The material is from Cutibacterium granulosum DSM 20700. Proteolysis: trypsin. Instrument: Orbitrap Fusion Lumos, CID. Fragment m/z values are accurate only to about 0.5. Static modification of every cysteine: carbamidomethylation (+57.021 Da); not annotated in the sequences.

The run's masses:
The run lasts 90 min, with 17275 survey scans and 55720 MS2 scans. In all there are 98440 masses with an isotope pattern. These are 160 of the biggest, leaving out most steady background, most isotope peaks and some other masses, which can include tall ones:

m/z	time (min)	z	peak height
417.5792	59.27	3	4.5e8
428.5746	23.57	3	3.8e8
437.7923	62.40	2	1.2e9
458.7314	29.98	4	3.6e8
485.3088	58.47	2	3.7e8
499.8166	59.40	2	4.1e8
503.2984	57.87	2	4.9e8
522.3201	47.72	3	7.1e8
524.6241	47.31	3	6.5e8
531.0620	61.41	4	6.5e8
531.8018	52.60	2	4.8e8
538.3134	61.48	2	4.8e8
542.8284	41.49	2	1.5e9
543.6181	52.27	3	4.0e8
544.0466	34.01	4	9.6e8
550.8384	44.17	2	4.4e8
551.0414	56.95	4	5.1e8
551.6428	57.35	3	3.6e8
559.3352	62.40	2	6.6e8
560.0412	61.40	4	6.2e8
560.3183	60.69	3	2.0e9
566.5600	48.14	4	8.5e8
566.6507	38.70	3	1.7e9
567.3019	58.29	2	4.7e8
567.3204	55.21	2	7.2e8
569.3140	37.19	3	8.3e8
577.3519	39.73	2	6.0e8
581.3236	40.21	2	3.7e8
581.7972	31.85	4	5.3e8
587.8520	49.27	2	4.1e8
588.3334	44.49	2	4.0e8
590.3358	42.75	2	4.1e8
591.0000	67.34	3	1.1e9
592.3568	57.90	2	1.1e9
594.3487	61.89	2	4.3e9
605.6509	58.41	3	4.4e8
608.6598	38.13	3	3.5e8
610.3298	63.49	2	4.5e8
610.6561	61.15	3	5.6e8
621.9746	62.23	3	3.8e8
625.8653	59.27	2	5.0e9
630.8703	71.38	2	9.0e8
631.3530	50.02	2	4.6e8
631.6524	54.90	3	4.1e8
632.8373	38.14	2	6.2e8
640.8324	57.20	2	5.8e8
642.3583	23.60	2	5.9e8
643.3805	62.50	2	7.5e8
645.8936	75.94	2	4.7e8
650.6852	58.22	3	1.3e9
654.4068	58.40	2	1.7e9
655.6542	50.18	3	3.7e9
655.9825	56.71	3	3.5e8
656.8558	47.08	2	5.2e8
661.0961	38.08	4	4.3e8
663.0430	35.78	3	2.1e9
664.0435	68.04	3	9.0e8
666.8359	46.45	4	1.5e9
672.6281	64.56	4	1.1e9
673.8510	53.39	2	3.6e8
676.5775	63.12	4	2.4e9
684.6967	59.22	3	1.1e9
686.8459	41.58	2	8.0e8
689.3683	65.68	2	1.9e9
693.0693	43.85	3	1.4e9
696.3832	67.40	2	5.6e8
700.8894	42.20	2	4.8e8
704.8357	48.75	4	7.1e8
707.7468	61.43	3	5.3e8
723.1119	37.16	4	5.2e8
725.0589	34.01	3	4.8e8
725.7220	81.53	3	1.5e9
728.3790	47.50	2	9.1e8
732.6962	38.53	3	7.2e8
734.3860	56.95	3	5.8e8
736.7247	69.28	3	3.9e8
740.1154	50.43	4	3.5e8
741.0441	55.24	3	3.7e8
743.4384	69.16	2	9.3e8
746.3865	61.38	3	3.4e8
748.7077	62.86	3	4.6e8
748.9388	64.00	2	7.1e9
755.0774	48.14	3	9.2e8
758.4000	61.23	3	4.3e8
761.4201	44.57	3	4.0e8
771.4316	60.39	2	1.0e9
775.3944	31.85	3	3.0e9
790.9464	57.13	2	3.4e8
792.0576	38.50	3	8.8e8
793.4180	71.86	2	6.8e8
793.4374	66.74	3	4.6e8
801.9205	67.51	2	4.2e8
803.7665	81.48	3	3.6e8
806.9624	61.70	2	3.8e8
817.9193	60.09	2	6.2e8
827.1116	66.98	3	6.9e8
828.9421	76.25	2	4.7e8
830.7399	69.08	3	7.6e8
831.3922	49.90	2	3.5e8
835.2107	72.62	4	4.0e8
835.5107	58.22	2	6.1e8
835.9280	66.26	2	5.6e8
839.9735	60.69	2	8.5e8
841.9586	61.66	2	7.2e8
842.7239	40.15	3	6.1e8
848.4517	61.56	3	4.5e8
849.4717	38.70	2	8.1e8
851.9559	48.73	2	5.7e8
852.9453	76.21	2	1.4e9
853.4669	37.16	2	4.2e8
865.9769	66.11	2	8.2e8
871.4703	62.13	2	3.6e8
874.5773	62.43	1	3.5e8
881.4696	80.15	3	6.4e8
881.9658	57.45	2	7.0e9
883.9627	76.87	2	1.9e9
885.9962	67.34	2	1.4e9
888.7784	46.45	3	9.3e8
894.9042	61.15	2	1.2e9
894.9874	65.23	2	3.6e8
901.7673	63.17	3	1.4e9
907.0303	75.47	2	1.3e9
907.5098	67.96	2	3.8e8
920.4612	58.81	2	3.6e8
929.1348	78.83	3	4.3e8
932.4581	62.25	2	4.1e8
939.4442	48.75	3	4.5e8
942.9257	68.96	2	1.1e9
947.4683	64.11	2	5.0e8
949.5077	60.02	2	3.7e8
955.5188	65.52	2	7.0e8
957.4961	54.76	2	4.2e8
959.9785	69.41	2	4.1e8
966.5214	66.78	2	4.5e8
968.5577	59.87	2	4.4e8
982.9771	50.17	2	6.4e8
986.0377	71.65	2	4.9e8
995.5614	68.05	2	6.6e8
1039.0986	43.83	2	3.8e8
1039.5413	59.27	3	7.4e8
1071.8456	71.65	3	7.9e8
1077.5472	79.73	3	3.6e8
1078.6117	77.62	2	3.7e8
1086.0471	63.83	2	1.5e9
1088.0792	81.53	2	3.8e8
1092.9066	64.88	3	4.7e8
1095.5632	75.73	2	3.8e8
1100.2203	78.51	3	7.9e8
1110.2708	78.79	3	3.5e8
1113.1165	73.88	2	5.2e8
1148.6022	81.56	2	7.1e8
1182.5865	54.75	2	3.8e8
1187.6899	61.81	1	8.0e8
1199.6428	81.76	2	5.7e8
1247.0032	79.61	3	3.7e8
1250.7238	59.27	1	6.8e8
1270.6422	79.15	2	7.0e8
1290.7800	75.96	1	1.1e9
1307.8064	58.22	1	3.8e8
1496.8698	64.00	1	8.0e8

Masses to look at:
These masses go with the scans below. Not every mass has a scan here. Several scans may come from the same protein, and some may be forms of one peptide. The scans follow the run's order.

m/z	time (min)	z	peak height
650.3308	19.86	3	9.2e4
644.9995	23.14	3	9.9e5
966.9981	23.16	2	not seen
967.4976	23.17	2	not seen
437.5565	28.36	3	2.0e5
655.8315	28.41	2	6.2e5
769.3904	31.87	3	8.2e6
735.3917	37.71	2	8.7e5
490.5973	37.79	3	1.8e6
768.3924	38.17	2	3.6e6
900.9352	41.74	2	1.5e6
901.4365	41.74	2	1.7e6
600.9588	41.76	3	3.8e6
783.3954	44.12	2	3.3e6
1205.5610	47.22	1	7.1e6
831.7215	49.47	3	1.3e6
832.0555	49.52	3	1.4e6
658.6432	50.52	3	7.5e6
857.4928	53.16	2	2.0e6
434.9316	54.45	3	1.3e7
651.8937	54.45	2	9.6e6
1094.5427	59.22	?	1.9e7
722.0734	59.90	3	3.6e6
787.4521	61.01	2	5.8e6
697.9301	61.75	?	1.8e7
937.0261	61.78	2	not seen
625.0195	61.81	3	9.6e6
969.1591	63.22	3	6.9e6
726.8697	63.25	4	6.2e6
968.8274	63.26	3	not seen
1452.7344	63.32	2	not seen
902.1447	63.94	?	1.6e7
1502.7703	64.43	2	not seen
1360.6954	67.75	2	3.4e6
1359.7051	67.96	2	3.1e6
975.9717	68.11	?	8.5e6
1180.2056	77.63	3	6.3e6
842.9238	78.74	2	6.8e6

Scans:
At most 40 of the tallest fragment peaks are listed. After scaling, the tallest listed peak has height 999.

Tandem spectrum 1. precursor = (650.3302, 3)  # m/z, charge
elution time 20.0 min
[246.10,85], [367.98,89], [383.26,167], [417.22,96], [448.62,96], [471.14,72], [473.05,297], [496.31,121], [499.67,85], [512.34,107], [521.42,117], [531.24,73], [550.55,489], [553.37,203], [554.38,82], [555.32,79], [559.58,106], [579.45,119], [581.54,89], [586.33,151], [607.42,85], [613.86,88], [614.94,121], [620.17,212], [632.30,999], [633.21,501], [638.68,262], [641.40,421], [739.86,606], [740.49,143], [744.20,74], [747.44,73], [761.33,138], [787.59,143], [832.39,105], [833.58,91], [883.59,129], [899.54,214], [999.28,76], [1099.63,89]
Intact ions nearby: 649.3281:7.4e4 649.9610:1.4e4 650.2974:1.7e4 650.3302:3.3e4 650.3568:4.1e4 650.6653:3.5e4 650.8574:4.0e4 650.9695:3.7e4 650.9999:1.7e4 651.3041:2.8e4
Rank 1: TKPIM[Oxidation]TVQTTAETNQNR
Posterior probability: 0.90
Not ruled out: none in contention
Source protein: DUF5979 domain-containing protein (L860_05800, A0A9X5LTV4)
Marked peaks: y3 (417.22) | y4 (531.24) | y5 (632.30) | y6 (761.33) | y7 (832.39) | b7 (787.59) | b10²⁺ (559.58) | y6-NH3 (744.20) | b10-H2O²⁺ (550.55) | y5+i (633.21)

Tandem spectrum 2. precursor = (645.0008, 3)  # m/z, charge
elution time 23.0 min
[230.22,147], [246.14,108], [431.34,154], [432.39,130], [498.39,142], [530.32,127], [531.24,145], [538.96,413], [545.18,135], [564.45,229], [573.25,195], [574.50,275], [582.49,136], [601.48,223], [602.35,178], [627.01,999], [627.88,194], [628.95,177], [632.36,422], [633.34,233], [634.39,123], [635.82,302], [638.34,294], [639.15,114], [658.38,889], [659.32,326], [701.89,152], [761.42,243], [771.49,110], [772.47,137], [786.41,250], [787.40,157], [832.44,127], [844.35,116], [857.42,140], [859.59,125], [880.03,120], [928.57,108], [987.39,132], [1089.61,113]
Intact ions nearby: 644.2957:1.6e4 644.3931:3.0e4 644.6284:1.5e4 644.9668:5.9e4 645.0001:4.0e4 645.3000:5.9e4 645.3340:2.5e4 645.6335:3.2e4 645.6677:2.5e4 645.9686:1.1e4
Relative to scan 1, the neutral mass is about 15.99 Da lighter. The peaks in common include scan 1's y4, y5, y6 and y7. Shifted by that mass: scan 1's b7 to 771.49.
Rank 1: TKPIMTVQTTAETNQNR
Posterior probability: 0.90
Not ruled out: none in contention
Source protein: DUF5979 domain-containing protein (L860_05800, A0A9X5LTV4)
Marked peaks: y4 (531.24) | y5 (632.36) | y6 (761.42) | y7 (832.44) | b2 (230.22) | b7 (771.49) | b13²⁺ (701.89) | b16²⁺ (880.03) | y5+i (633.34)

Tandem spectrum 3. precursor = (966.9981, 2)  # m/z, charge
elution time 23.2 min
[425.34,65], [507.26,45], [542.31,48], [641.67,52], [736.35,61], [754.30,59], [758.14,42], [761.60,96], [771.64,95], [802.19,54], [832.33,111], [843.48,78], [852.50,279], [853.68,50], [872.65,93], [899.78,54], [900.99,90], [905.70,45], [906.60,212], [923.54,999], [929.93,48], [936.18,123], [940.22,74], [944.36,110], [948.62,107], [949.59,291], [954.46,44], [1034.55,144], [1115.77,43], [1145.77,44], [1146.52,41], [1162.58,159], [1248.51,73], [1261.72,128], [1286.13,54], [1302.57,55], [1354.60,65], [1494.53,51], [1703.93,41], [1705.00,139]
Same neutral mass as scan 2, at another charge and at about the same time. Shared peaks include scan 2's b7, y6 and y7.
Rank 1: TKPIMTVQTTAETNQNR
Posterior probability: 0.90
Not ruled out: none in contention
Source protein: DUF5979 domain-containing protein (L860_05800, A0A9X5LTV4)
Marked peaks: y6 (761.60) | y7 (832.33) | y9 (1034.55) | y10 (1162.58) | y11 (1261.72) | y15 (1703.93) | y15²⁺ (852.50) | b7 (771.64) | b8 (899.78) | y10-NH3 (1145.77) | y15-H2O²⁺ (843.48) | b7-NH3 (754.30)

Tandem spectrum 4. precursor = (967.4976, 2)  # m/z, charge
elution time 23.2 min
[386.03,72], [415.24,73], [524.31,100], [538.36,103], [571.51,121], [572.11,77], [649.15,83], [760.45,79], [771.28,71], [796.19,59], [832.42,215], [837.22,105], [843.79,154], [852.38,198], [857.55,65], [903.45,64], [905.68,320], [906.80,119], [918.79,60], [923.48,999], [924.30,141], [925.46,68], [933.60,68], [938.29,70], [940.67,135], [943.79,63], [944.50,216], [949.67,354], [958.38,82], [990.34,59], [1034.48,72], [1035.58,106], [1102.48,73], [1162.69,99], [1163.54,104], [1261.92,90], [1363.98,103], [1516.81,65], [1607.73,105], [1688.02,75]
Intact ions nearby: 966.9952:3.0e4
Rank 1: TKPIMTVQTTAETNQNR selected as M+1
Posterior probability: 0.99
Not ruled out: none in contention
Source protein: DUF5979 domain-containing protein (L860_05800, A0A9X5LTV4)
Marked peaks: y7 (832.42) | y8 (933.60) | y9 (1034.48) | y10 (1162.69) | y11 (1261.92) | y15²⁺ (852.38) | b5 (571.51) | b14 (1516.81) | y15-H2O²⁺ (843.79) | parent-H2O²⁺ (958.38)

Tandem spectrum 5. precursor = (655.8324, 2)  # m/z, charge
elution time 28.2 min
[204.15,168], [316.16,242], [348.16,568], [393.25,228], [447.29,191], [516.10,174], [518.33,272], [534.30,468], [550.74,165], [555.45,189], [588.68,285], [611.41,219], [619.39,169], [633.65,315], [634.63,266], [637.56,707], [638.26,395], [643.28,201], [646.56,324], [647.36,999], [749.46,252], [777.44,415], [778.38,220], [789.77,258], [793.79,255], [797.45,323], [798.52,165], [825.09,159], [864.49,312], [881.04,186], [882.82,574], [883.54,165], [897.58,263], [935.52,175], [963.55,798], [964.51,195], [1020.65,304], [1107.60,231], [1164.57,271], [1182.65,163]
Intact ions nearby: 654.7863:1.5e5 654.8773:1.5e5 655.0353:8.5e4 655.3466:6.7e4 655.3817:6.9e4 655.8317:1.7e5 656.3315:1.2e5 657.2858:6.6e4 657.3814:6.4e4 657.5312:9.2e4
Rank 1: RDFVCVSVGSGK
Posterior probability: 0.99
Not ruled out: none in contention
Source protein: DUF5979 domain-containing protein (L860_05800, A0A9X5LTV4)
Marked peaks: y2 (204.15) | y4 (348.16) | y5 (447.29) | y6 (534.30) | b4 (518.33) | b6 (777.44) | b7 (864.49) | b8 (963.55) | b9 (1020.65) | b10 (1107.60) | b11 (1164.57) | a6 (749.46) | a8 (935.52) | parent-H2O²⁺ (646.56) | b6+i (778.38) | b8+i (964.51)

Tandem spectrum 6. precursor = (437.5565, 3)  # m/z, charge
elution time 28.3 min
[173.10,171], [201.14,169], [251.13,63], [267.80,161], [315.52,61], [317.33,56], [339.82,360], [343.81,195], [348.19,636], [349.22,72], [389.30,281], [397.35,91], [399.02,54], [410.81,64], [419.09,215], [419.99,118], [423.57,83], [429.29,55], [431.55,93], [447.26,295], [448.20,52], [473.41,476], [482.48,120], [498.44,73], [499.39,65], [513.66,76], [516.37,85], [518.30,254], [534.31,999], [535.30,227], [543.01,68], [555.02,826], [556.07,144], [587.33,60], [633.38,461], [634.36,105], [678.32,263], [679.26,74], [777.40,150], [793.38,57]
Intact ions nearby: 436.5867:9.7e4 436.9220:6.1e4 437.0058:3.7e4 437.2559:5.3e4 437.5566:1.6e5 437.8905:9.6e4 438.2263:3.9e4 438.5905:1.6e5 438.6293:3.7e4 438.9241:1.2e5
Same neutral mass as scan 5, at another charge and at about the same time. Shared peaks include that scan's b4, b6, y4, y5 and y6.
Rank 1: RDFVCVSVGSGK
Posterior probability: 0.99
Not ruled out: none in contention
Source protein: DUF5979 domain-containing protein (L860_05800, A0A9X5LTV4)
Marked peaks: y4 (348.19) | y5 (447.26) | y6 (534.31) | y6²⁺ (267.80) | y7 (633.38) | y7²⁺ (317.33) | y8 (793.38) | y8²⁺ (397.35) | b3 (419.09) | b4 (518.30) | b5 (678.32) | b5²⁺ (339.82) | b6 (777.40) | b6²⁺ (389.30) | b8²⁺ (482.48) | y5-H2O (429.29) | b8-H2O²⁺ (473.41) | parent-H2O³⁺ (431.55) | y5+i (448.20) | y6+i (535.30) | y7+i (634.36) | b5+i (679.26)

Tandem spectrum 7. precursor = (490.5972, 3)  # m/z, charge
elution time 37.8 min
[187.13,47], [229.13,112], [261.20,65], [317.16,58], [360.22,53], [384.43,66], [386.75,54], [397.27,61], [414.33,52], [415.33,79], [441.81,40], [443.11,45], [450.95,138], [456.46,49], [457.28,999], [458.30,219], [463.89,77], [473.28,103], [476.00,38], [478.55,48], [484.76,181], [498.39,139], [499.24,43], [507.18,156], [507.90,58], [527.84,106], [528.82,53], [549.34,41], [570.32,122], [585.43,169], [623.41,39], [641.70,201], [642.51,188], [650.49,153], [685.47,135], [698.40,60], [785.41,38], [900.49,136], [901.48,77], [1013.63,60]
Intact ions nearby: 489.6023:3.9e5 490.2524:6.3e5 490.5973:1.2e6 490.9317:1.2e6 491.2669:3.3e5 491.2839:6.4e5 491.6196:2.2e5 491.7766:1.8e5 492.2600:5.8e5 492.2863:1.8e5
Rank 1: GIGHLYGSDLPVGGK
Posterior probability: 0.99
Not ruled out: none in contention
Source protein: Sortase family protein (L860_00855, A0A9X5LUD3)
Marked peaks: y3 (261.20) | y4 (360.22) | y5 (457.28) | y5²⁺ (229.13) | y6 (570.32) | y7 (685.47) | y8²⁺ (386.75) | y13²⁺ (650.49) | b7 (698.40) | b8 (785.41) | b9 (900.49) | b9²⁺ (450.95) | b10 (1013.63) | b10²⁺ (507.18) | y2-NH3 (187.13) | b6-H2O (623.41) | b8-H2O²⁺ (384.43) | b9-H2O²⁺ (441.81) | b10-H2O²⁺ (498.39) | parent-H2O³⁺ (484.76) | y5+i (458.30) | b9+i (901.48)

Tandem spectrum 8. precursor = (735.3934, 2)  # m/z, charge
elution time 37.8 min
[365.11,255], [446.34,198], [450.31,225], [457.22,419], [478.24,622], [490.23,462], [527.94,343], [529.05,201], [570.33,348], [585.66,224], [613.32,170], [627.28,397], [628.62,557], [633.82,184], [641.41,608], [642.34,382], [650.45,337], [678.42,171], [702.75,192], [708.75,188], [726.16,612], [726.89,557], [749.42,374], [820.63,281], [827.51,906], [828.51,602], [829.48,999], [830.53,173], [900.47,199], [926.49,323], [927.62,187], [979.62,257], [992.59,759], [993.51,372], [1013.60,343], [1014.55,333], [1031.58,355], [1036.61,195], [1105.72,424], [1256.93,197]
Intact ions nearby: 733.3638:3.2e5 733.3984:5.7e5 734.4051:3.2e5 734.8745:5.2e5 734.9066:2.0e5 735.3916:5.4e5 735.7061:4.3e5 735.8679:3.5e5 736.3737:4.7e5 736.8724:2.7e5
Same neutral mass as scan 7, at another charge and at about the same time. The peaks in common include that scan's b9, b10, y5, y6 and y13²⁺.
Rank 1: GIGHLYGSDLPVGGK
Posterior probability: 0.99
Not ruled out: none in contention
Source protein: Sortase family protein (L860_00855, A0A9X5LUD3)
Marked peaks: y5 (457.22) | y6 (570.33) | y9 (829.48) | y10 (992.59) | y11 (1105.72) | y13²⁺ (650.45) | b4 (365.11) | b5 (478.24) | b6 (641.41) | b9 (900.47) | b10 (1013.60) | b13²⁺ (633.82) | a5 (450.31) | a6 (613.32) | parent-H2O²⁺ (726.16) | y9+i (830.53) | y10+i (993.51)

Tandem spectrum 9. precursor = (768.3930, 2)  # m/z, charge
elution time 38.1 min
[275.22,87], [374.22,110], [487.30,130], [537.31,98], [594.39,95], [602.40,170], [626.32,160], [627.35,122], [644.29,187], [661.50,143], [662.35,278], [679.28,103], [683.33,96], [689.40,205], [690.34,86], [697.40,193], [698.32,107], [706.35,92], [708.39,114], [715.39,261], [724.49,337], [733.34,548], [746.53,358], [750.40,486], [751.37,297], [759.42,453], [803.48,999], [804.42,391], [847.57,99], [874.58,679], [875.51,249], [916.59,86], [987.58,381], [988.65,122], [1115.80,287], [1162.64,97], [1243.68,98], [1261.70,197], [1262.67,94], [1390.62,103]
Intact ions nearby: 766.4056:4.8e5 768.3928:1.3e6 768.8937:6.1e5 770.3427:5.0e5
Rank 1: TSTMQLAGGSDLVQK
Posterior probability: 0.99
Not ruled out: none in contention
Source protein: DUF5979 domain-containing protein (L860_05800, A0A9X5LTV4)
Marked peaks: y2 (275.22) | y3 (374.22) | y4 (487.30) | y5 (602.40) | y6 (689.40) | y7 (746.53) | y8 (803.48) | y9 (874.58) | y10 (987.58) | y11 (1115.80) | b6 (662.35) | b7 (733.34) | b9 (847.57) | b12 (1162.64) | b13 (1261.70) | b6-H2O (644.29) | b7-H2O (715.39) | b13-H2O (1243.68) | parent-H2O²⁺ (759.42) | y6+i (690.34) | y8+i (804.42) | y9+i (875.51) | y10+i (988.65) | b13+i (1262.67)

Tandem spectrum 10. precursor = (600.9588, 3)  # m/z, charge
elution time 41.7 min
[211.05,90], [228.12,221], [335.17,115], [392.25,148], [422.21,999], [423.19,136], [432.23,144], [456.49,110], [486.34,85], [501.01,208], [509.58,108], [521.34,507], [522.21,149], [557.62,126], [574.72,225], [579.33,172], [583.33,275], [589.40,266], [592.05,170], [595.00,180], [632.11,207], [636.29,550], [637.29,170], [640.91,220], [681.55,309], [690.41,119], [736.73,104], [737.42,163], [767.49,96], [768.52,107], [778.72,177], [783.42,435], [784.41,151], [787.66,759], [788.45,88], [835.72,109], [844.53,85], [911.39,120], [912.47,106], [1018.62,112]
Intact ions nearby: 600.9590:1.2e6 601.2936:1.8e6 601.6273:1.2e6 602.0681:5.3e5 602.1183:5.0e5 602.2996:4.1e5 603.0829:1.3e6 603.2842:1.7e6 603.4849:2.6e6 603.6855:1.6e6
Rank 1: LNTSKPTFEFDVSCR
Posterior probability: 0.99
Not ruled out: none in contention
Source protein: DUF5979 domain-containing protein (L860_05800, A0A9X5LTV4)
Marked peaks: y2 (335.17) | y3 (422.21) | y4 (521.34) | y5 (636.29) | y6 (783.42) | y6²⁺ (392.25) | y12²⁺ (736.73) | y13²⁺ (787.66) | y14²⁺ (844.53) | b2 (228.12) | b9 (1018.62) | b10²⁺ (583.33) | b11²⁺ (640.91) | b12²⁺ (690.41) | b9-H2O²⁺ (501.01) | b12-H2O²⁺ (681.55) | parent-H2O³⁺ (595.00) | y3+i (423.19) | y4+i (522.21) | y5+i (637.29) | y6+i (784.41)

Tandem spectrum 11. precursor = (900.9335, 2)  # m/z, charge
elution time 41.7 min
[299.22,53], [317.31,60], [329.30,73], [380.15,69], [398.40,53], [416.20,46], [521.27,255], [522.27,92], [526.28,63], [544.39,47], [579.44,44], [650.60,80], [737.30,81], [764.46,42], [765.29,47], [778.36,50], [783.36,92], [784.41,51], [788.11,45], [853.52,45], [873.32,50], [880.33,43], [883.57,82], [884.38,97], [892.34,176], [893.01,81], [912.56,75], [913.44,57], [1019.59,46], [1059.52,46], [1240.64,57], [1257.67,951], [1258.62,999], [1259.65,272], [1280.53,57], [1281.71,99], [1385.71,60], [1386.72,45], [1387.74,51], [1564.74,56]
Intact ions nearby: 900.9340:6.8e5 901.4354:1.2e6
Rank 1: LNTSKPTFEFDVSCR
Posterior probability: 0.99
Not ruled out: none in contention
Source protein: DUF5979 domain-containing protein (L860_05800, A0A9X5LTV4)
Marked peaks: y4 (521.27) | y6 (783.36) | y7 (912.56) | y8 (1059.52) | y10 (1257.67) | y11 (1385.71) | y12²⁺ (737.30) | b3 (329.30) | b4 (416.20) | b5 (544.39) | b11 (1280.53) | y2-H2O (317.31) | y6-H2O (765.29) | y10-NH3 (1240.64) | b4-H2O (398.40) | b5-H2O (526.28) | y4+i (522.27) | y6+i (784.41) | y11+i (1386.72)

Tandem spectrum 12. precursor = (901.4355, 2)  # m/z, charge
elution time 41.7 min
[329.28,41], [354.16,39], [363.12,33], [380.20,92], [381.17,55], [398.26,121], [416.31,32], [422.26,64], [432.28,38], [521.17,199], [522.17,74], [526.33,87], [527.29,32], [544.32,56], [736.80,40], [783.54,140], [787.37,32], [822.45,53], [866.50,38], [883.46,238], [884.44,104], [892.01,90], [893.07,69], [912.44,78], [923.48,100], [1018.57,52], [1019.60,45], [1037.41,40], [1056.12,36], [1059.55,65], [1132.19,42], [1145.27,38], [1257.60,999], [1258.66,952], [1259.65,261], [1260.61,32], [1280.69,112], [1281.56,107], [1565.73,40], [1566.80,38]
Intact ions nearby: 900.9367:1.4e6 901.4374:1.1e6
Rank 1: LNTSKPTFEFDVSCR selected as M+1
Posterior probability: 0.99
Not ruled out: none in contention
Source protein: DUF5979 domain-containing protein (L860_05800, A0A9X5LTV4)
Marked peaks: y3 (422.26) | y4 (521.17) | y6 (783.54) | y7 (912.44) | y8 (1059.55) | y10 (1257.60) | y12²⁺ (736.80) | y13²⁺ (787.37) | b3 (329.28) | b4 (416.31) | b5 (544.32) | b9 (1018.57) | b11 (1280.69) | b4-H2O (398.26) | b5-H2O (526.33) | parent-H2O²⁺ (892.01) | y4+i (522.17) | y10+i (1258.66) | b11+i (1281.56)

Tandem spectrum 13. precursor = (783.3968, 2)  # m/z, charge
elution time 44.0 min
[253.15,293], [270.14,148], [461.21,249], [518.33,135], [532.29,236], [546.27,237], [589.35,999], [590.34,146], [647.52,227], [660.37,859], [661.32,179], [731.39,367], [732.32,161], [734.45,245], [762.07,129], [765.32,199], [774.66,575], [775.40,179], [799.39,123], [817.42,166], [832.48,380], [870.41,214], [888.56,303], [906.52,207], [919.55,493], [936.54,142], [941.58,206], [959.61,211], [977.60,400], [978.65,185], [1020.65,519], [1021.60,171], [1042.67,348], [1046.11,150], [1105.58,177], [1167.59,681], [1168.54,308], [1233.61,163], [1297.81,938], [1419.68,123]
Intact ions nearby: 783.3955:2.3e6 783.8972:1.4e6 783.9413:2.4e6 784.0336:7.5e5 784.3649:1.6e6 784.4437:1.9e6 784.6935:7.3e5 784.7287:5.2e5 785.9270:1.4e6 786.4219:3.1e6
Rank 1: GDLIFTSTAAGAQADK
Posterior probability: 0.99
Not ruled out: none in contention
Source protein: DUF5979 domain-containing protein (L860_05800, A0A9X5LTV4)
Marked peaks: y4 (461.21) | y5 (532.29) | y6 (589.35) | y7 (660.37) | y8 (731.39) | y9 (832.48) | y10 (919.55) | y11 (1020.65) | y12 (1167.59) | b5 (546.27) | b6 (647.52) | b7 (734.45) | b9 (906.52) | b10 (977.60) | b12 (1105.58) | b13 (1233.61) | b15 (1419.68) | b8-H2O (817.42) | b9-H2O (888.56) | b10-H2O (959.61) | a5 (518.33) | parent-H2O²⁺ (774.66) | y6+i (590.34) | y7+i (661.32) | y8+i (732.32) | b10+i (978.65) | y11+i (1021.60) | y12+i (1168.54)

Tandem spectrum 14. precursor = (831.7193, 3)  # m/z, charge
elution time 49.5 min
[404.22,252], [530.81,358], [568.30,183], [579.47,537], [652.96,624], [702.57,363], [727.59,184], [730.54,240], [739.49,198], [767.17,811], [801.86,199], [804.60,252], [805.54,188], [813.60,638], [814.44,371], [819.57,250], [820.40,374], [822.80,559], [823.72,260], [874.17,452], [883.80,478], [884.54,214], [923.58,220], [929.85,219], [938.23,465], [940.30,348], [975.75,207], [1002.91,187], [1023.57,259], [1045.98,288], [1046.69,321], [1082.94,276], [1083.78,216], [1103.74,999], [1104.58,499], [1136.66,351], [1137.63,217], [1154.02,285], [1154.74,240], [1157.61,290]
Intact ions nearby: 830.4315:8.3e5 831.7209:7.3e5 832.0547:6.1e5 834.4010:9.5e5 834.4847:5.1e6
Rank 1: WTDSEQTIEVFPHNTNTGNFR
Posterior probability: 0.99
Not ruled out: none in contention
Source protein: DUF5979 domain-containing protein (L860_05800, A0A9X5LTV4)
Marked peaks: y8 (923.58) | y9²⁺ (530.81) | y10 (1157.61) | y10²⁺ (579.47) | y11²⁺ (652.96) | y12²⁺ (702.57) | y13²⁺ (767.17) | y15²⁺ (874.17) | y16²⁺ (938.23) | y17²⁺ (1002.91) | y18²⁺ (1045.98) | y19²⁺ (1103.74) | y20²⁺ (1154.02) | b15-H2O²⁺ (884.54)

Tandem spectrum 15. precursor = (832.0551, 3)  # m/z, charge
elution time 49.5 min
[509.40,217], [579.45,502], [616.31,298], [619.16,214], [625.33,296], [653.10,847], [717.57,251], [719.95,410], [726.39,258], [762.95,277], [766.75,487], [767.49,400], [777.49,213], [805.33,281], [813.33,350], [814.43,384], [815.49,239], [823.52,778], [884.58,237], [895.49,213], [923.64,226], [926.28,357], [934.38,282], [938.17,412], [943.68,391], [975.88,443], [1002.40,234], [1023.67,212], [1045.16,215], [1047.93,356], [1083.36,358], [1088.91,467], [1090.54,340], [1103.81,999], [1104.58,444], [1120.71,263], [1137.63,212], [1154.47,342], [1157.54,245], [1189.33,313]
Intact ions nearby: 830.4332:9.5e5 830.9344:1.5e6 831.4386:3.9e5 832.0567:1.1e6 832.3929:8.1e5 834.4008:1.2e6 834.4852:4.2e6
Rank 1: WTDSEQTIEVFPHNTNTGNFR selected as M+1
Posterior probability: 0.99
Not ruled out: none in contention
Source protein: DUF5979 domain-containing protein (L860_05800, A0A9X5LTV4)
Marked peaks: y8 (923.64) | y10 (1157.54) | y10²⁺ (579.45) | y11²⁺ (653.10) | y13²⁺ (766.75) | y14²⁺ (823.52) | y16²⁺ (938.17) | y17²⁺ (1002.40) | y19²⁺ (1103.81) | y20²⁺ (1154.47) | b5 (619.16) | b9 (1090.54) | b12²⁺ (717.57) | b15-H2O²⁺ (884.58)

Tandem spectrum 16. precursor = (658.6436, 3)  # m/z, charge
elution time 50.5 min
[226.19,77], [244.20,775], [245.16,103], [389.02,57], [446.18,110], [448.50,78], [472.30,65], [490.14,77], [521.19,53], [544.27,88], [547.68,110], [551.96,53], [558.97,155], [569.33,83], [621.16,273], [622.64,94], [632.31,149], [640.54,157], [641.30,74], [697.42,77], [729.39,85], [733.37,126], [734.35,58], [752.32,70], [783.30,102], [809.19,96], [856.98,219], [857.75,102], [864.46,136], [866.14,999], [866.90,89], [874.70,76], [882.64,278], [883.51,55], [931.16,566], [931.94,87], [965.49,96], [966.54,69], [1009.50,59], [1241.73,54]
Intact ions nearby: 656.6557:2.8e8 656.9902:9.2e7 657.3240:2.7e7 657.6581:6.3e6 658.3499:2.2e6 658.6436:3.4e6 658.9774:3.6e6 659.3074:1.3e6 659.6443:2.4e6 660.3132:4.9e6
Rank 1: IPYYTHSFTMTCLDPK
Posterior probability: 0.99
Not ruled out: none in contention
Source protein: DUF5979 domain-containing protein (L860_05800, A0A9X5LTV4)
Marked peaks: y2 (244.20) | y4 (472.30) | y5 (632.31) | y6 (733.37) | y7 (864.46) | y8 (965.49) | y14²⁺ (882.64) | y15²⁺ (931.16) | b8 (1009.50) | b10 (1241.73) | b12²⁺ (752.32) | b14²⁺ (866.14) | y2-H2O (226.19) | b14-H2O²⁺ (856.98) | y15³⁺ or b10²⁺ (621.16) | y6+i (734.35) | y8+i (966.54)

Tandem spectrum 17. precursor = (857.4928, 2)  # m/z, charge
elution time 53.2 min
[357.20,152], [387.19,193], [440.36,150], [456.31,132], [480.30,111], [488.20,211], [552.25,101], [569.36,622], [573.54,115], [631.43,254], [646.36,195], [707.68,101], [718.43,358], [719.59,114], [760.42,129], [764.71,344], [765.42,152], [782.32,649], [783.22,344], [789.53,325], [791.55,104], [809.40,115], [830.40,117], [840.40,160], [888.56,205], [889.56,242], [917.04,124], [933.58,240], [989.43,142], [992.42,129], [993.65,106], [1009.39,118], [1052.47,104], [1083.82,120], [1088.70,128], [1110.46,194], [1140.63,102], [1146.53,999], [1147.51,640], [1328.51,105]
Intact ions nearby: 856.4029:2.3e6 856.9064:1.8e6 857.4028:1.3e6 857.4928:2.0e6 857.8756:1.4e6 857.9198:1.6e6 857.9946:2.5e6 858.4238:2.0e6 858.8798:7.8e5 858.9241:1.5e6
Rank 1: SVPLTGAVTVASGGSAVLK
Posterior probability: 0.90
Not ruled out: none in contention
Source protein: DUF5979 domain-containing protein (L860_05800, A0A9X5LTV4)
Marked peaks: y7 (631.43) | y8 (718.43) | y9 (789.53) | y10 (888.56) | y12 (1088.70) | y17²⁺ (764.71) | b13 (1140.63) | b5-H2O (480.30) | y8+i (719.59)

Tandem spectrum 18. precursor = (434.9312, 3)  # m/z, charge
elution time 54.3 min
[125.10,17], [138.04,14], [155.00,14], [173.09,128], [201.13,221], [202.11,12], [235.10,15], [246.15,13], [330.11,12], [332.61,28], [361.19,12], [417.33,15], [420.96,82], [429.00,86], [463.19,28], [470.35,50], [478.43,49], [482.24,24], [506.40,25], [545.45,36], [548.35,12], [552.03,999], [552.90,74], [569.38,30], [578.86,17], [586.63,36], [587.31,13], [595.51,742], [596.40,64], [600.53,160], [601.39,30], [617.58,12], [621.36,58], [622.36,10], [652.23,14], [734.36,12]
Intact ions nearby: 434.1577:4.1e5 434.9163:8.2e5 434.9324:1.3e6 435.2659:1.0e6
Rank 1: LSFDLTRPLIK
Posterior probability: 0.99
Not ruled out: none in contention
Source protein: DUF5979 domain-containing protein (L860_05800, A0A9X5LTV4)
Marked peaks: y4 (470.35) | y7²⁺ (420.96) | y8²⁺ (478.43) | y9²⁺ (552.03) | y10²⁺ (595.51) | b2 (201.13) | b4 (463.19) | a2 (173.09) | parent-H2O³⁺ (429.00)

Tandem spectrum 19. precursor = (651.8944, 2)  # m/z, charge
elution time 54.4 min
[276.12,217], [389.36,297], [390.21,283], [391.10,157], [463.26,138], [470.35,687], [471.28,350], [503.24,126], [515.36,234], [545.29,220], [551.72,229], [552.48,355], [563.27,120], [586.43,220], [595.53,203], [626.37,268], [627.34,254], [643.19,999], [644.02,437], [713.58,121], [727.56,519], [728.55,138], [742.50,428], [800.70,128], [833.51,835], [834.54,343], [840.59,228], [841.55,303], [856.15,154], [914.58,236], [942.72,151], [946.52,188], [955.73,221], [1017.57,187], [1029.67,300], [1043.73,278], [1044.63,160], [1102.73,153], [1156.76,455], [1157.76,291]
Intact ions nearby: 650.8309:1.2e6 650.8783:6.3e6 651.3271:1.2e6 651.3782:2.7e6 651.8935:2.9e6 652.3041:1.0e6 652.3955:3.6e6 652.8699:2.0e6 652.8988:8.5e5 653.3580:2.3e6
Same neutral mass as scan 18, at another charge and at about the same time. Shared peaks include scan 18's b4, y4 and y10²⁺.
Rank 1: LSFDLTRPLIK
Posterior probability: 0.99
Not ruled out: none in contention
Source protein: DUF5979 domain-containing protein (L860_05800, A0A9X5LTV4)
Marked peaks: y4 (470.35) | y5 (626.37) | y6 (727.56) | y7 (840.59) | y8 (955.73) | y9 (1102.73) | y10²⁺ (595.53) | b4 (463.26) | b7 (833.51) | b9 (1043.73) | b10 (1156.76) | y10-H2O²⁺ (586.43) | parent-H2O²⁺ (643.19) | y6+i (728.55) | b7+i (834.54) | b9+i (1044.63) | b10+i (1157.76)

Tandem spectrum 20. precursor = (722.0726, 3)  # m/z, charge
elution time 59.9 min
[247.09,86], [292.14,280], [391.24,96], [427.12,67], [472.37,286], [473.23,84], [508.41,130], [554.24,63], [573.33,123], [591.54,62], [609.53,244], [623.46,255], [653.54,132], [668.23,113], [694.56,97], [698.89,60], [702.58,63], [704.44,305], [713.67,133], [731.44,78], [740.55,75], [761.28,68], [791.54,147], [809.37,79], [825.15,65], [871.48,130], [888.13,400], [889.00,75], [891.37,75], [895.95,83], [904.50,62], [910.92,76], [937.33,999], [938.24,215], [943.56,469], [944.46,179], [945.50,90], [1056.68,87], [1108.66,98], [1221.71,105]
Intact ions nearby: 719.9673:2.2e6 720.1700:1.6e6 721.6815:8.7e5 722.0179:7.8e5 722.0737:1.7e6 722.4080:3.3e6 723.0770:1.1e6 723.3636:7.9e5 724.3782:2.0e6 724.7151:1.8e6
Rank 1: YKVYNIEVVLPDKIDSLR
Posterior probability: 0.99
Not ruled out: none in contention
Source protein: Sortase family protein (L860_00855, A0A9X5LUD3)
Marked peaks: y6 (731.44) | y8 (943.56) | y9 (1056.68) | y16²⁺ (937.33) | b2 (292.14) | b3 (391.24) | b4 (554.24) | b9 (1108.66) | b10 (1221.71) | b15²⁺ (895.95) | y8+i (944.46)

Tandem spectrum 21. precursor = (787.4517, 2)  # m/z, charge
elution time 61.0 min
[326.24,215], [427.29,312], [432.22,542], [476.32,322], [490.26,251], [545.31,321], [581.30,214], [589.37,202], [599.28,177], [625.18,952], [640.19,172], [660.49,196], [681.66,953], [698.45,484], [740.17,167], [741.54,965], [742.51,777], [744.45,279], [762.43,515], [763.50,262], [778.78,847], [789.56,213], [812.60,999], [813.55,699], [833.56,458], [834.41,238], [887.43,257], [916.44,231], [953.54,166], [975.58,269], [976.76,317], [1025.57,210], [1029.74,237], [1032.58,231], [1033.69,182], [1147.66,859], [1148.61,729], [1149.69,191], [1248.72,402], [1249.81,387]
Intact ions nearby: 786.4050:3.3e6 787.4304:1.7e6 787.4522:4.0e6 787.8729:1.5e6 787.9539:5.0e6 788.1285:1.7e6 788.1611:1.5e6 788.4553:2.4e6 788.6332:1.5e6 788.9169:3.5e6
Rank 1: VLITN[Deamidated]GYAPVLGTVR
Posterior probability: 0.98
Not ruled out: none in contention
Source protein: DUF5979 domain-containing protein (L860_05800, A0A9X5LTV4)
Marked peaks: y4 (432.22) | y5 (545.31) | y7 (741.54) | y8 (812.60) | y9 (975.58) | y10 (1032.58) | y11 (1147.66) | y12 (1248.72) | y12²⁺ (625.18) | y13²⁺ (681.66) | b3 (326.24) | b4 (427.29) | b6 (599.28) | b7 (762.43) | b8 (833.56) | b10 (1029.74) | b6-H2O (581.30) | b7-H2O (744.45) | parent-H2O²⁺ (778.78) | b7+i (763.50) | b8+i (834.41) | y10+i (1033.69) | y11+i (1148.61) | y12+i (1249.81)

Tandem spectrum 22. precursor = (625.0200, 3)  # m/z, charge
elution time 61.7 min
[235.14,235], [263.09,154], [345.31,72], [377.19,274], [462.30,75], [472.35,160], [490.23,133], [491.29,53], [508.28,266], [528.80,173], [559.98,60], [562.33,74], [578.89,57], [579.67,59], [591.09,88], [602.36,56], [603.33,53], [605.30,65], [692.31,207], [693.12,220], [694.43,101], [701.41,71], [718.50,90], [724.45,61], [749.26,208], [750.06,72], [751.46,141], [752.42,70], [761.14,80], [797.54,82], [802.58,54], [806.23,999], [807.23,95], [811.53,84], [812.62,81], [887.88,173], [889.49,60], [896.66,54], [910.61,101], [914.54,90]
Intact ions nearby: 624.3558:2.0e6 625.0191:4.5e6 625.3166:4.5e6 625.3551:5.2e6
Rank 1: VYNIEVVLPDKIDSLR
Posterior probability: 0.99
Not ruled out: none in contention
Source protein: Sortase family protein (L860_00855, A0A9X5LUD3)
Marked peaks: y8²⁺ (472.35) | y9²⁺ (528.80) | y14²⁺ (806.23) | y15²⁺ (887.88) | b2 (263.09) | b3 (377.19) | b6-NH3 (701.41) | a2 (235.14) | y4 or b4 (490.23) | y12²⁺ or b12²⁺ (692.31)

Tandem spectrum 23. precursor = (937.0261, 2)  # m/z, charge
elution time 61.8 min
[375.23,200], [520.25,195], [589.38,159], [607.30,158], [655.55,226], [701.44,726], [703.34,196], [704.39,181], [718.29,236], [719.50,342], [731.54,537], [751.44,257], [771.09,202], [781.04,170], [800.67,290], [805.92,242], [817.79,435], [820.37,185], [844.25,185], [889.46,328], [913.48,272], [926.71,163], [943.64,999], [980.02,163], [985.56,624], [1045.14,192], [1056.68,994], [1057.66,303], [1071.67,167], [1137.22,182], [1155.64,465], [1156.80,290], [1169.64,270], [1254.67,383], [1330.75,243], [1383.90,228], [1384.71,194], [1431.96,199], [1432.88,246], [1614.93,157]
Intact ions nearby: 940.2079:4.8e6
Relative to scan 20, this peptide measures about 291.16 Da lighter. Recurring here: that scan's y6, y8 and y9. Moved by the same mass: scan 20's b9 to 817.79 (b7 here).
Rank 1: VYNIEVVLPDKIDSLR
Posterior probability: 0.99
Not ruled out: none in contention
Source protein: Sortase family protein (L860_00855, A0A9X5LUD3)
Marked peaks: y3 (375.23) | y6 (731.54) | y8 (943.64) | y9 (1056.68) | y10 (1155.64) | y11 (1254.67) | y14²⁺ (805.92) | b6 (718.29) | b7 (817.79) | y8-NH3 (926.71) | b6-NH3 (701.44) | b7-NH3 (800.67) | b8-NH3 (913.48) | y12 or b12 (1383.90) | y9+i (1057.66) | y10+i (1156.80)

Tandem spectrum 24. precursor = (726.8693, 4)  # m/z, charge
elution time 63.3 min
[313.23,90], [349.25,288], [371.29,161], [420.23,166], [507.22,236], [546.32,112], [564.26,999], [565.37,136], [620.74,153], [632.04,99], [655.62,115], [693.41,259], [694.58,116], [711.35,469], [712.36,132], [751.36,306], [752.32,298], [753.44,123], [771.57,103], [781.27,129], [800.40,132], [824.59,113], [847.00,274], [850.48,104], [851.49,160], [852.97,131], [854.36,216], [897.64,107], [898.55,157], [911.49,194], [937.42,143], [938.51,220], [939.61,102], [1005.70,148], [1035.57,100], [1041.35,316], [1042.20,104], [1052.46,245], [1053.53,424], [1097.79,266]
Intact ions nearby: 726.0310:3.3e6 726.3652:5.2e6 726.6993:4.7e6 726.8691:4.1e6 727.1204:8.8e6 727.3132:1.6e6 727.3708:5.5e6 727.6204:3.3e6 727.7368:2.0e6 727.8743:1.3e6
Rank 1: MGTLHVDKELVSSQGDGAIAALFGSASSR
Posterior probability: 0.90
Not ruled out: none in contention
Source protein: DUF5979 domain-containing protein (L860_05800, A0A9X5LTV4)
Marked peaks: y3 (349.25) | y4 (420.23) | y5 (507.22) | y6 (564.26) | y7 (711.35) | b20²⁺ (1005.70) | b21²⁺ (1041.35) | b22²⁺ (1097.79) | b24³⁺ (800.40) | y6-H2O (546.32) | y20-H2O²⁺ (938.51) | y6+i (565.37) | y7+i (712.36)

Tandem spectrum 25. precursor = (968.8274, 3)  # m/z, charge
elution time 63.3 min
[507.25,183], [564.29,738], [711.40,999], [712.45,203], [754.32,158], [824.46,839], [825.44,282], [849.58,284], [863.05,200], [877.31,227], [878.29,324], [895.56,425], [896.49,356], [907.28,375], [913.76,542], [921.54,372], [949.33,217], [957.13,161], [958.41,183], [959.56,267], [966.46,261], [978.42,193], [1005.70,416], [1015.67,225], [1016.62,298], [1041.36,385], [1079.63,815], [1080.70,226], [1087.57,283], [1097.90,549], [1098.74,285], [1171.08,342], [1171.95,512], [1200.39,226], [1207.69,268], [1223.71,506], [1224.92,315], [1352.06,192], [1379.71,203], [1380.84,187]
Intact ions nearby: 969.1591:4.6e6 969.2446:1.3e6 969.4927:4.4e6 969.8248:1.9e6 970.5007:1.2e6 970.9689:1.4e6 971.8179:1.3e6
The same neutral mass as scan 24, in a different charge state and at about the same time. Shared peaks include scan 24's b20²⁺, b21²⁺, b22²⁺, y5, y6 and y7.
Rank 1: MGTLHVDKELVSSQGDGAIAALFGSASSR
Posterior probability: 0.90
Not ruled out: none in contention
Source protein: DUF5979 domain-containing protein (L860_05800, A0A9X5LTV4)
Marked peaks: y5 (507.25) | y6 (564.29) | y7 (711.40) | y8 (824.46) | y9 (895.56) | y10 (966.46) | y11 (1079.63) | y13 (1207.69) | y15 (1379.71) | b11 (1223.71) | b16²⁺ (849.58) | b17²⁺ (878.29) | b18²⁺ (913.76) | b20²⁺ (1005.70) | b21²⁺ (1041.36) | b22²⁺ (1097.90) | b23²⁺ (1171.08) | b7 or y16²⁺ (754.32) | y7+i (712.45) | y8+i (825.44) | y11+i (1080.70) | y15+i (1380.84)

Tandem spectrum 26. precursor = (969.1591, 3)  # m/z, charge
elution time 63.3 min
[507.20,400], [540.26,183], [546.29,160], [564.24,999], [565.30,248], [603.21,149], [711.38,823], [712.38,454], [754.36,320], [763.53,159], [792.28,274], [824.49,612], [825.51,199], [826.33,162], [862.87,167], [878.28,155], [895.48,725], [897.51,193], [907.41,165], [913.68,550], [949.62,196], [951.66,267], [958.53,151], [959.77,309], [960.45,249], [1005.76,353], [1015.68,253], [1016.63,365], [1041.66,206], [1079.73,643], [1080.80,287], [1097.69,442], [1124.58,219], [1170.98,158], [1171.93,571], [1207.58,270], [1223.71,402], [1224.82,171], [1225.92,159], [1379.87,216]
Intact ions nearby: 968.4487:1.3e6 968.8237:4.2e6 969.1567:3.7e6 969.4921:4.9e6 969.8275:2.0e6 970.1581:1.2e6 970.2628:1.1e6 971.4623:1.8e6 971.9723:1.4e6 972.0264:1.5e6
Rank 1: MGTLHVDKELVSSQGDGAIAALFGSASSR selected as M+1
Posterior probability: 0.98
Not ruled out: none in contention
Source protein: DUF5979 domain-containing protein (L860_05800, A0A9X5LTV4)
Marked peaks: y5 (507.20) | y6 (564.24) | y7 (711.38) | y8 (824.49) | y9 (895.48) | y11 (1079.73) | y13 (1207.58) | b5 (540.26) | b10 (1124.58) | b11 (1223.71) | b14²⁺ (763.53) | b15²⁺ (792.28) | b17²⁺ (878.28) | b18²⁺ (913.68) | b20²⁺ (1005.76) | b22²⁺ (1097.69) | b23²⁺ (1170.98) | y6-H2O (546.29) | y10-NH3 (949.62) | b7 or y16²⁺ (754.36) | y15 or b13-H2O (1379.87) | y6+i (565.30) | y7+i (712.38) | y8+i (825.51) | y11+i (1080.80) | b11+i (1224.82)

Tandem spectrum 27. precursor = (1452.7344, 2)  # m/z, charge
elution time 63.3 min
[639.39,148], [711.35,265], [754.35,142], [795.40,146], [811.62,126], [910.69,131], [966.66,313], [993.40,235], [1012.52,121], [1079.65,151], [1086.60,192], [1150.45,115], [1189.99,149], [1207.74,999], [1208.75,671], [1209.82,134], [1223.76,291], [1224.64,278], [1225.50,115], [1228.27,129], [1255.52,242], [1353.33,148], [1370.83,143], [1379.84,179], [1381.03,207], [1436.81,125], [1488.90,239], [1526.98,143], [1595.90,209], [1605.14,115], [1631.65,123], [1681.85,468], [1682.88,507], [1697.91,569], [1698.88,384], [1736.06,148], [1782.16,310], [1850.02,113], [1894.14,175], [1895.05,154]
Same neutral mass as scan 25, at another charge and at about the same time. Shared peaks include that scan's b11, y7, y10, y11 and y13.
Rank 1: MGTLHVDKELVSSQGDGAIAALFGSASSR
Posterior probability: 0.90
Not ruled out: none in contention
Source protein: DUF5979 domain-containing protein (L860_05800, A0A9X5LTV4)
Marked peaks: y7 (711.35) | y10 (966.66) | y11 (1079.65) | y13 (1207.74) | y18 (1681.85) | y20 (1894.14) | b6 (639.39) | b7 (754.35) | b11 (1223.76) | b16 (1697.91) | y15 or b13-H2O (1379.84) | y13+i (1208.75) | b11+i (1224.64) | y18+i (1682.88) | b16+i (1698.88) | y20+i (1895.05)

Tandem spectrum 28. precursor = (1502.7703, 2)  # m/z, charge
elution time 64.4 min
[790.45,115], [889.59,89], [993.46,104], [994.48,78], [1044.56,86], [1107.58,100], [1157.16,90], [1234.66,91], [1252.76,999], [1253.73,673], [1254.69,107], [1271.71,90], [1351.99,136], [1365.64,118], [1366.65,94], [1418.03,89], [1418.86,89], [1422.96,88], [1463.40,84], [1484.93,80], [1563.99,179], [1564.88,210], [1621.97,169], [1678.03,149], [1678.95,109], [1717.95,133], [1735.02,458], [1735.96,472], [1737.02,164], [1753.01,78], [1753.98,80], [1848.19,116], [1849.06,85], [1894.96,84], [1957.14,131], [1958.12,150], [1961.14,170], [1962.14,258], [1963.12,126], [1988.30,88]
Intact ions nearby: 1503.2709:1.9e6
Rank 1: AVGLQTSTGGGDLLGGGPTLPHEVTWDQIK
Posterior probability: 0.90
Not ruled out: none in contention
Source protein: DUF5979 domain-containing protein (L860_05800, A0A9X5LTV4)
Marked peaks: y6 (790.45) | y7 (889.59) | y10 (1252.76) | y11 (1365.64) | y13 (1563.99) | y15 (1678.03) | y16 (1735.02) | y17 (1848.19) | y18 (1961.14) | y28²⁺ (1418.03) | b12 (1044.56) | b20 (1753.01) | y10-H2O (1234.66) | y16-NH3 (1717.95) | b19-H2O (1621.97) | y10+i (1253.73) | y11+i (1366.65) | y13+i (1564.88) | y15+i (1678.95) | y16+i (1735.96) | b20+i (1753.98) | y17+i (1849.06)

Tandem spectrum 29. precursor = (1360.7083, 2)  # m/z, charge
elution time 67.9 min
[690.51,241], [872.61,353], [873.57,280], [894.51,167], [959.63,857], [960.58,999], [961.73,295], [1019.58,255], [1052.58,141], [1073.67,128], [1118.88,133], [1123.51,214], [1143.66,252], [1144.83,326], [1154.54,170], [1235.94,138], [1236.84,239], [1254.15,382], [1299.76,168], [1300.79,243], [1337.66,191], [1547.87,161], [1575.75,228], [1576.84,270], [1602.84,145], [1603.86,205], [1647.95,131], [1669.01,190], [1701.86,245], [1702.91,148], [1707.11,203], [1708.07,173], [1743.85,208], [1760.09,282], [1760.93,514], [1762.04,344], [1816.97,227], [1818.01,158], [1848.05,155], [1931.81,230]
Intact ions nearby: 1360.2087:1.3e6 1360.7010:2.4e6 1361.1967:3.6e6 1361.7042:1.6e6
Rank 1: NVPVGATCTIYQ[Deamidated]DGVAISPSTLDIVK selected as M+1
Posterior probability: 0.65
Not ruled out: N[Deamidated]VPVGATCTIYQDGVAISPSTLDIVK selected as M+1 (0.15); anything else (0.20)
Source protein: DUF5979 domain-containing protein (L860_05800, A0A9X5LTV4)
Marked peaks (first sequence): y8 (872.61) | y9 (959.63) | y11 (1143.66) | y13 (1299.76) | y16 (1707.11) | b15 (1576.84) | b16 (1647.95) | b17 (1760.93) | b18 (1848.05) | b17-NH3 (1743.85) | y16+i (1708.07) | b17+i (1762.04)

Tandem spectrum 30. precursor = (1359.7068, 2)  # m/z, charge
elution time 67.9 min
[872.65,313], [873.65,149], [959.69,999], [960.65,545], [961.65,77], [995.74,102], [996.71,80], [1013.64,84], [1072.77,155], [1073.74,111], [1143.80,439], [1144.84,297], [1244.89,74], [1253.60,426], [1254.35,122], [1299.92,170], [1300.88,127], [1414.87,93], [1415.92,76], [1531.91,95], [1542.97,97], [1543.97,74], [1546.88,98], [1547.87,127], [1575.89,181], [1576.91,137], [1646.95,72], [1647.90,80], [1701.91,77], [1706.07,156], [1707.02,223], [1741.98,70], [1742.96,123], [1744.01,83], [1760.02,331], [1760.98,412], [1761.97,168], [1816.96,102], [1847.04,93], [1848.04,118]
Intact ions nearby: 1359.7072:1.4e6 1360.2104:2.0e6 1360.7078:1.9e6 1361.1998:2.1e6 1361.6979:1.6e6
Rank 1: NVPVGATCTIYQDGVAISPSTLDIVK
Posterior probability: 0.90
Not ruled out: none in contention
Source protein: DUF5979 domain-containing protein (L860_05800, A0A9X5LTV4)
Marked peaks: y8 (872.65) | y9 (959.69) | y10 (1072.77) | y11 (1143.80) | y13 (1299.92) | y14 (1414.87) | y15 (1542.97) | y16 (1706.07) | y24²⁺ (1253.60) | b10 (1013.64) | b15 (1575.89) | b16 (1646.95) | b17 (1760.02) | b18 (1847.04) | b10-H2O (995.74) | b17-H2O (1741.98) | b17-NH3 (1742.96) | a15 (1547.87) | y8+i (873.65) | y9+i (960.65) | y10+i (1073.74) | y11+i (1144.84) | y13+i (1300.88) | y14+i (1415.92) | y15+i (1543.97) | b15+i (1576.91) | b16+i (1647.90) | b17-NH3+i (1744.01) | b17+i (1760.98) | b18+i (1848.04)

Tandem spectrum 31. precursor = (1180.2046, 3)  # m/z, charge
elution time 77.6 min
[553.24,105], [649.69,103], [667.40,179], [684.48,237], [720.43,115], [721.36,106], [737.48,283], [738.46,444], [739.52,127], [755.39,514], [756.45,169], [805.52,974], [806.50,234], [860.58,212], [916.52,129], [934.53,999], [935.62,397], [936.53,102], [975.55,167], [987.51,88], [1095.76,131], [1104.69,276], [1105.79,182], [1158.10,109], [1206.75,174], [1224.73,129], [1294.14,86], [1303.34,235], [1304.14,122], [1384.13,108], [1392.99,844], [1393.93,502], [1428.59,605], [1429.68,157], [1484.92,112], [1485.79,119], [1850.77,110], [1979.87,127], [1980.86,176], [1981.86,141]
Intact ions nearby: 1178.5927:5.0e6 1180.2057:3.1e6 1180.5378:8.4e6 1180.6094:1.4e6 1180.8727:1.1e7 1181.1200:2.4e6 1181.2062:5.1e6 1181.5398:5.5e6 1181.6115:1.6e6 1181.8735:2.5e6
Rank 1: no reliable match

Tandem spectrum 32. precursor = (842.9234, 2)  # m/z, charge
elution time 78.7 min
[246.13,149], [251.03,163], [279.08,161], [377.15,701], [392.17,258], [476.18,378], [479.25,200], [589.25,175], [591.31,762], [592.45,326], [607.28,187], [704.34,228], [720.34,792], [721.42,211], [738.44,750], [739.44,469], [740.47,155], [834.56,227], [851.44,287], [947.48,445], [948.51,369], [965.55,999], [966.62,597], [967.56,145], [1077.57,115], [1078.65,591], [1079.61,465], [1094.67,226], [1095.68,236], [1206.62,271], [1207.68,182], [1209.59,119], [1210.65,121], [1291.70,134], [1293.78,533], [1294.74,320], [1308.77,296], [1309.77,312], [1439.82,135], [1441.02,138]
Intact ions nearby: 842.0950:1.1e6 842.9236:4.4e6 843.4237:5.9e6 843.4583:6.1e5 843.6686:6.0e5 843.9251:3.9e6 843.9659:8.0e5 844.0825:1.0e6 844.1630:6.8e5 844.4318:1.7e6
Rank 1: DYLSQLNLFDVMAR
Posterior probability: 0.99
Not ruled out: none in contention
Source protein: Sortase family protein (L860_00855, A0A9X5LUD3)
Marked peaks: y2 (246.13) | y3 (377.15) | y4 (476.18) | y5 (591.31) | y6 (738.44) | y7 (851.44) | y8 (965.55) | y9 (1078.65) | y10 (1206.62) | y11 (1293.78) | y12²⁺ (704.34) | b2 (279.08) | b3 (392.17) | b4 (479.25) | b5 (607.28) | b6 (720.34) | b8 (947.48) | b9 (1094.67) | b10 (1209.59) | b11 (1308.77) | b12 (1439.82) | b5-H2O (589.25) | b9-NH3 (1077.57) | b11-NH3 (1291.70) | a2 (251.03) | y5+i (592.45) | b6+i (721.42) | y6+i (739.44) | y8+i (966.62) | y9+i (1079.61) | y10+i (1207.68) | y11+i (1294.74) | b12+i (1441.02)

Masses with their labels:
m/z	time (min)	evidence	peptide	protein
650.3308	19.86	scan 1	TKPIM[Oxidation]TVQTTAETNQNR	DUF5979 domain-containing protein (A0A9X5LTV4)
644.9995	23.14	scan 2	TKPIMTVQTTAETNQNR	DUF5979 domain-containing protein (A0A9X5LTV4)
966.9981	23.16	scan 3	TKPIMTVQTTAETNQNR	DUF5979 domain-containing protein (A0A9X5LTV4)
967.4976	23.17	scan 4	TKPIMTVQTTAETNQNR selected as M+1	DUF5979 domain-containing protein (A0A9X5LTV4)
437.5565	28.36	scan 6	RDFVCVSVGSGK	DUF5979 domain-containing protein (A0A9X5LTV4)
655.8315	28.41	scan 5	RDFVCVSVGSGK	DUF5979 domain-containing protein (A0A9X5LTV4)
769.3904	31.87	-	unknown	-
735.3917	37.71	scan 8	GIGHLYGSDLPVGGK	Sortase family protein (A0A9X5LUD3)
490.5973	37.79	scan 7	GIGHLYGSDLPVGGK	Sortase family protein (A0A9X5LUD3)
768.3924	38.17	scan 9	TSTMQLAGGSDLVQK	DUF5979 domain-containing protein (A0A9X5LTV4)
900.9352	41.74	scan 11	LNTSKPTFEFDVSCR	DUF5979 domain-containing protein (A0A9X5LTV4)
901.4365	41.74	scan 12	LNTSKPTFEFDVSCR selected as M+1	DUF5979 domain-containing protein (A0A9X5LTV4)
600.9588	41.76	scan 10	LNTSKPTFEFDVSCR	DUF5979 domain-containing protein (A0A9X5LTV4)
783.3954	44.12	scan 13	GDLIFTSTAAGAQADK	DUF5979 domain-containing protein (A0A9X5LTV4)
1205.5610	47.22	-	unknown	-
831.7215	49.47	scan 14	WTDSEQTIEVFPHNTNTGNFR	DUF5979 domain-containing protein (A0A9X5LTV4)
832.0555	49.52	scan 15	WTDSEQTIEVFPHNTNTGNFR selected as M+1	DUF5979 domain-containing protein (A0A9X5LTV4)
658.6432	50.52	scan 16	IPYYTHSFTMTCLDPK	DUF5979 domain-containing protein (A0A9X5LTV4)
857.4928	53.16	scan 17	SVPLTGAVTVASGGSAVLK	DUF5979 domain-containing protein (A0A9X5LTV4)
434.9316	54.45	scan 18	LSFDLTRPLIK	DUF5979 domain-containing protein (A0A9X5LTV4)
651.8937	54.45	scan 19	LSFDLTRPLIK	DUF5979 domain-containing protein (A0A9X5LTV4)
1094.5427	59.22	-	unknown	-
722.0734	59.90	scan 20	YKVYNIEVVLPDKIDSLR	Sortase family protein (A0A9X5LUD3)
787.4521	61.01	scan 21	VLITN[Deamidated]GYAPVLGTVR	DUF5979 domain-containing protein (A0A9X5LTV4)
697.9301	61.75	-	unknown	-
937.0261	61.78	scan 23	VYNIEVVLPDKIDSLR	Sortase family protein (A0A9X5LUD3)
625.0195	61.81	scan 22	VYNIEVVLPDKIDSLR	Sortase family protein (A0A9X5LUD3)
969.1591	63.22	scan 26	MGTLHVDKELVSSQGDGAIAALFGSASSR selected as M+1	DUF5979 domain-containing protein (A0A9X5LTV4)
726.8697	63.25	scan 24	MGTLHVDKELVSSQGDGAIAALFGSASSR	DUF5979 domain-containing protein (A0A9X5LTV4)
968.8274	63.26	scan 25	MGTLHVDKELVSSQGDGAIAALFGSASSR	DUF5979 domain-containing protein (A0A9X5LTV4)
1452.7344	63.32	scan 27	MGTLHVDKELVSSQGDGAIAALFGSASSR	DUF5979 domain-containing protein (A0A9X5LTV4)
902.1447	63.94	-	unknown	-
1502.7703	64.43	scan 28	AVGLQTSTGGGDLLGGGPTLPHEVTWDQIK	DUF5979 domain-containing protein (A0A9X5LTV4)
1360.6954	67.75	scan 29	NVPVGATCTIYQ[Deamidated]DGVAISPSTLDIVK selected as M+1 (uncertain)	DUF5979 domain-containing protein (A0A9X5LTV4)
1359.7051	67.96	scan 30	NVPVGATCTIYQDGVAISPSTLDIVK	DUF5979 domain-containing protein (A0A9X5LTV4)
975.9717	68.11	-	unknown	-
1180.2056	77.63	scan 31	unknown	-
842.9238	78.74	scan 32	DYLSQLNLFDVMAR	Sortase family protein (A0A9X5LUD3)

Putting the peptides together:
- Scans 1, 2, 3, 4, 5, 6, 9, 10, 11, 12, 13, 14, 15, 16, 17, 18, 19, 21, 24, 25, 26, 27, 28, 29 and 30: 13 peptides of DUF5979 domain-containing protein (L860_05800, A0A9X5LTV4). These scans cover residues 136-146, 153-173, 315-326, 418-433, 663-691, 870-895, 920-951, 990-1008, 1186-1200, 1409-1424 and 1567-1611 of its 2190 residues.
- Scans 7, 8, 20, 22, 23 and 32: 4 peptides of Sortase family protein (L860_00855, A0A9X5LUD3). These scans cover residues 102-115, 139-153 and 194-211 of its 291 residues.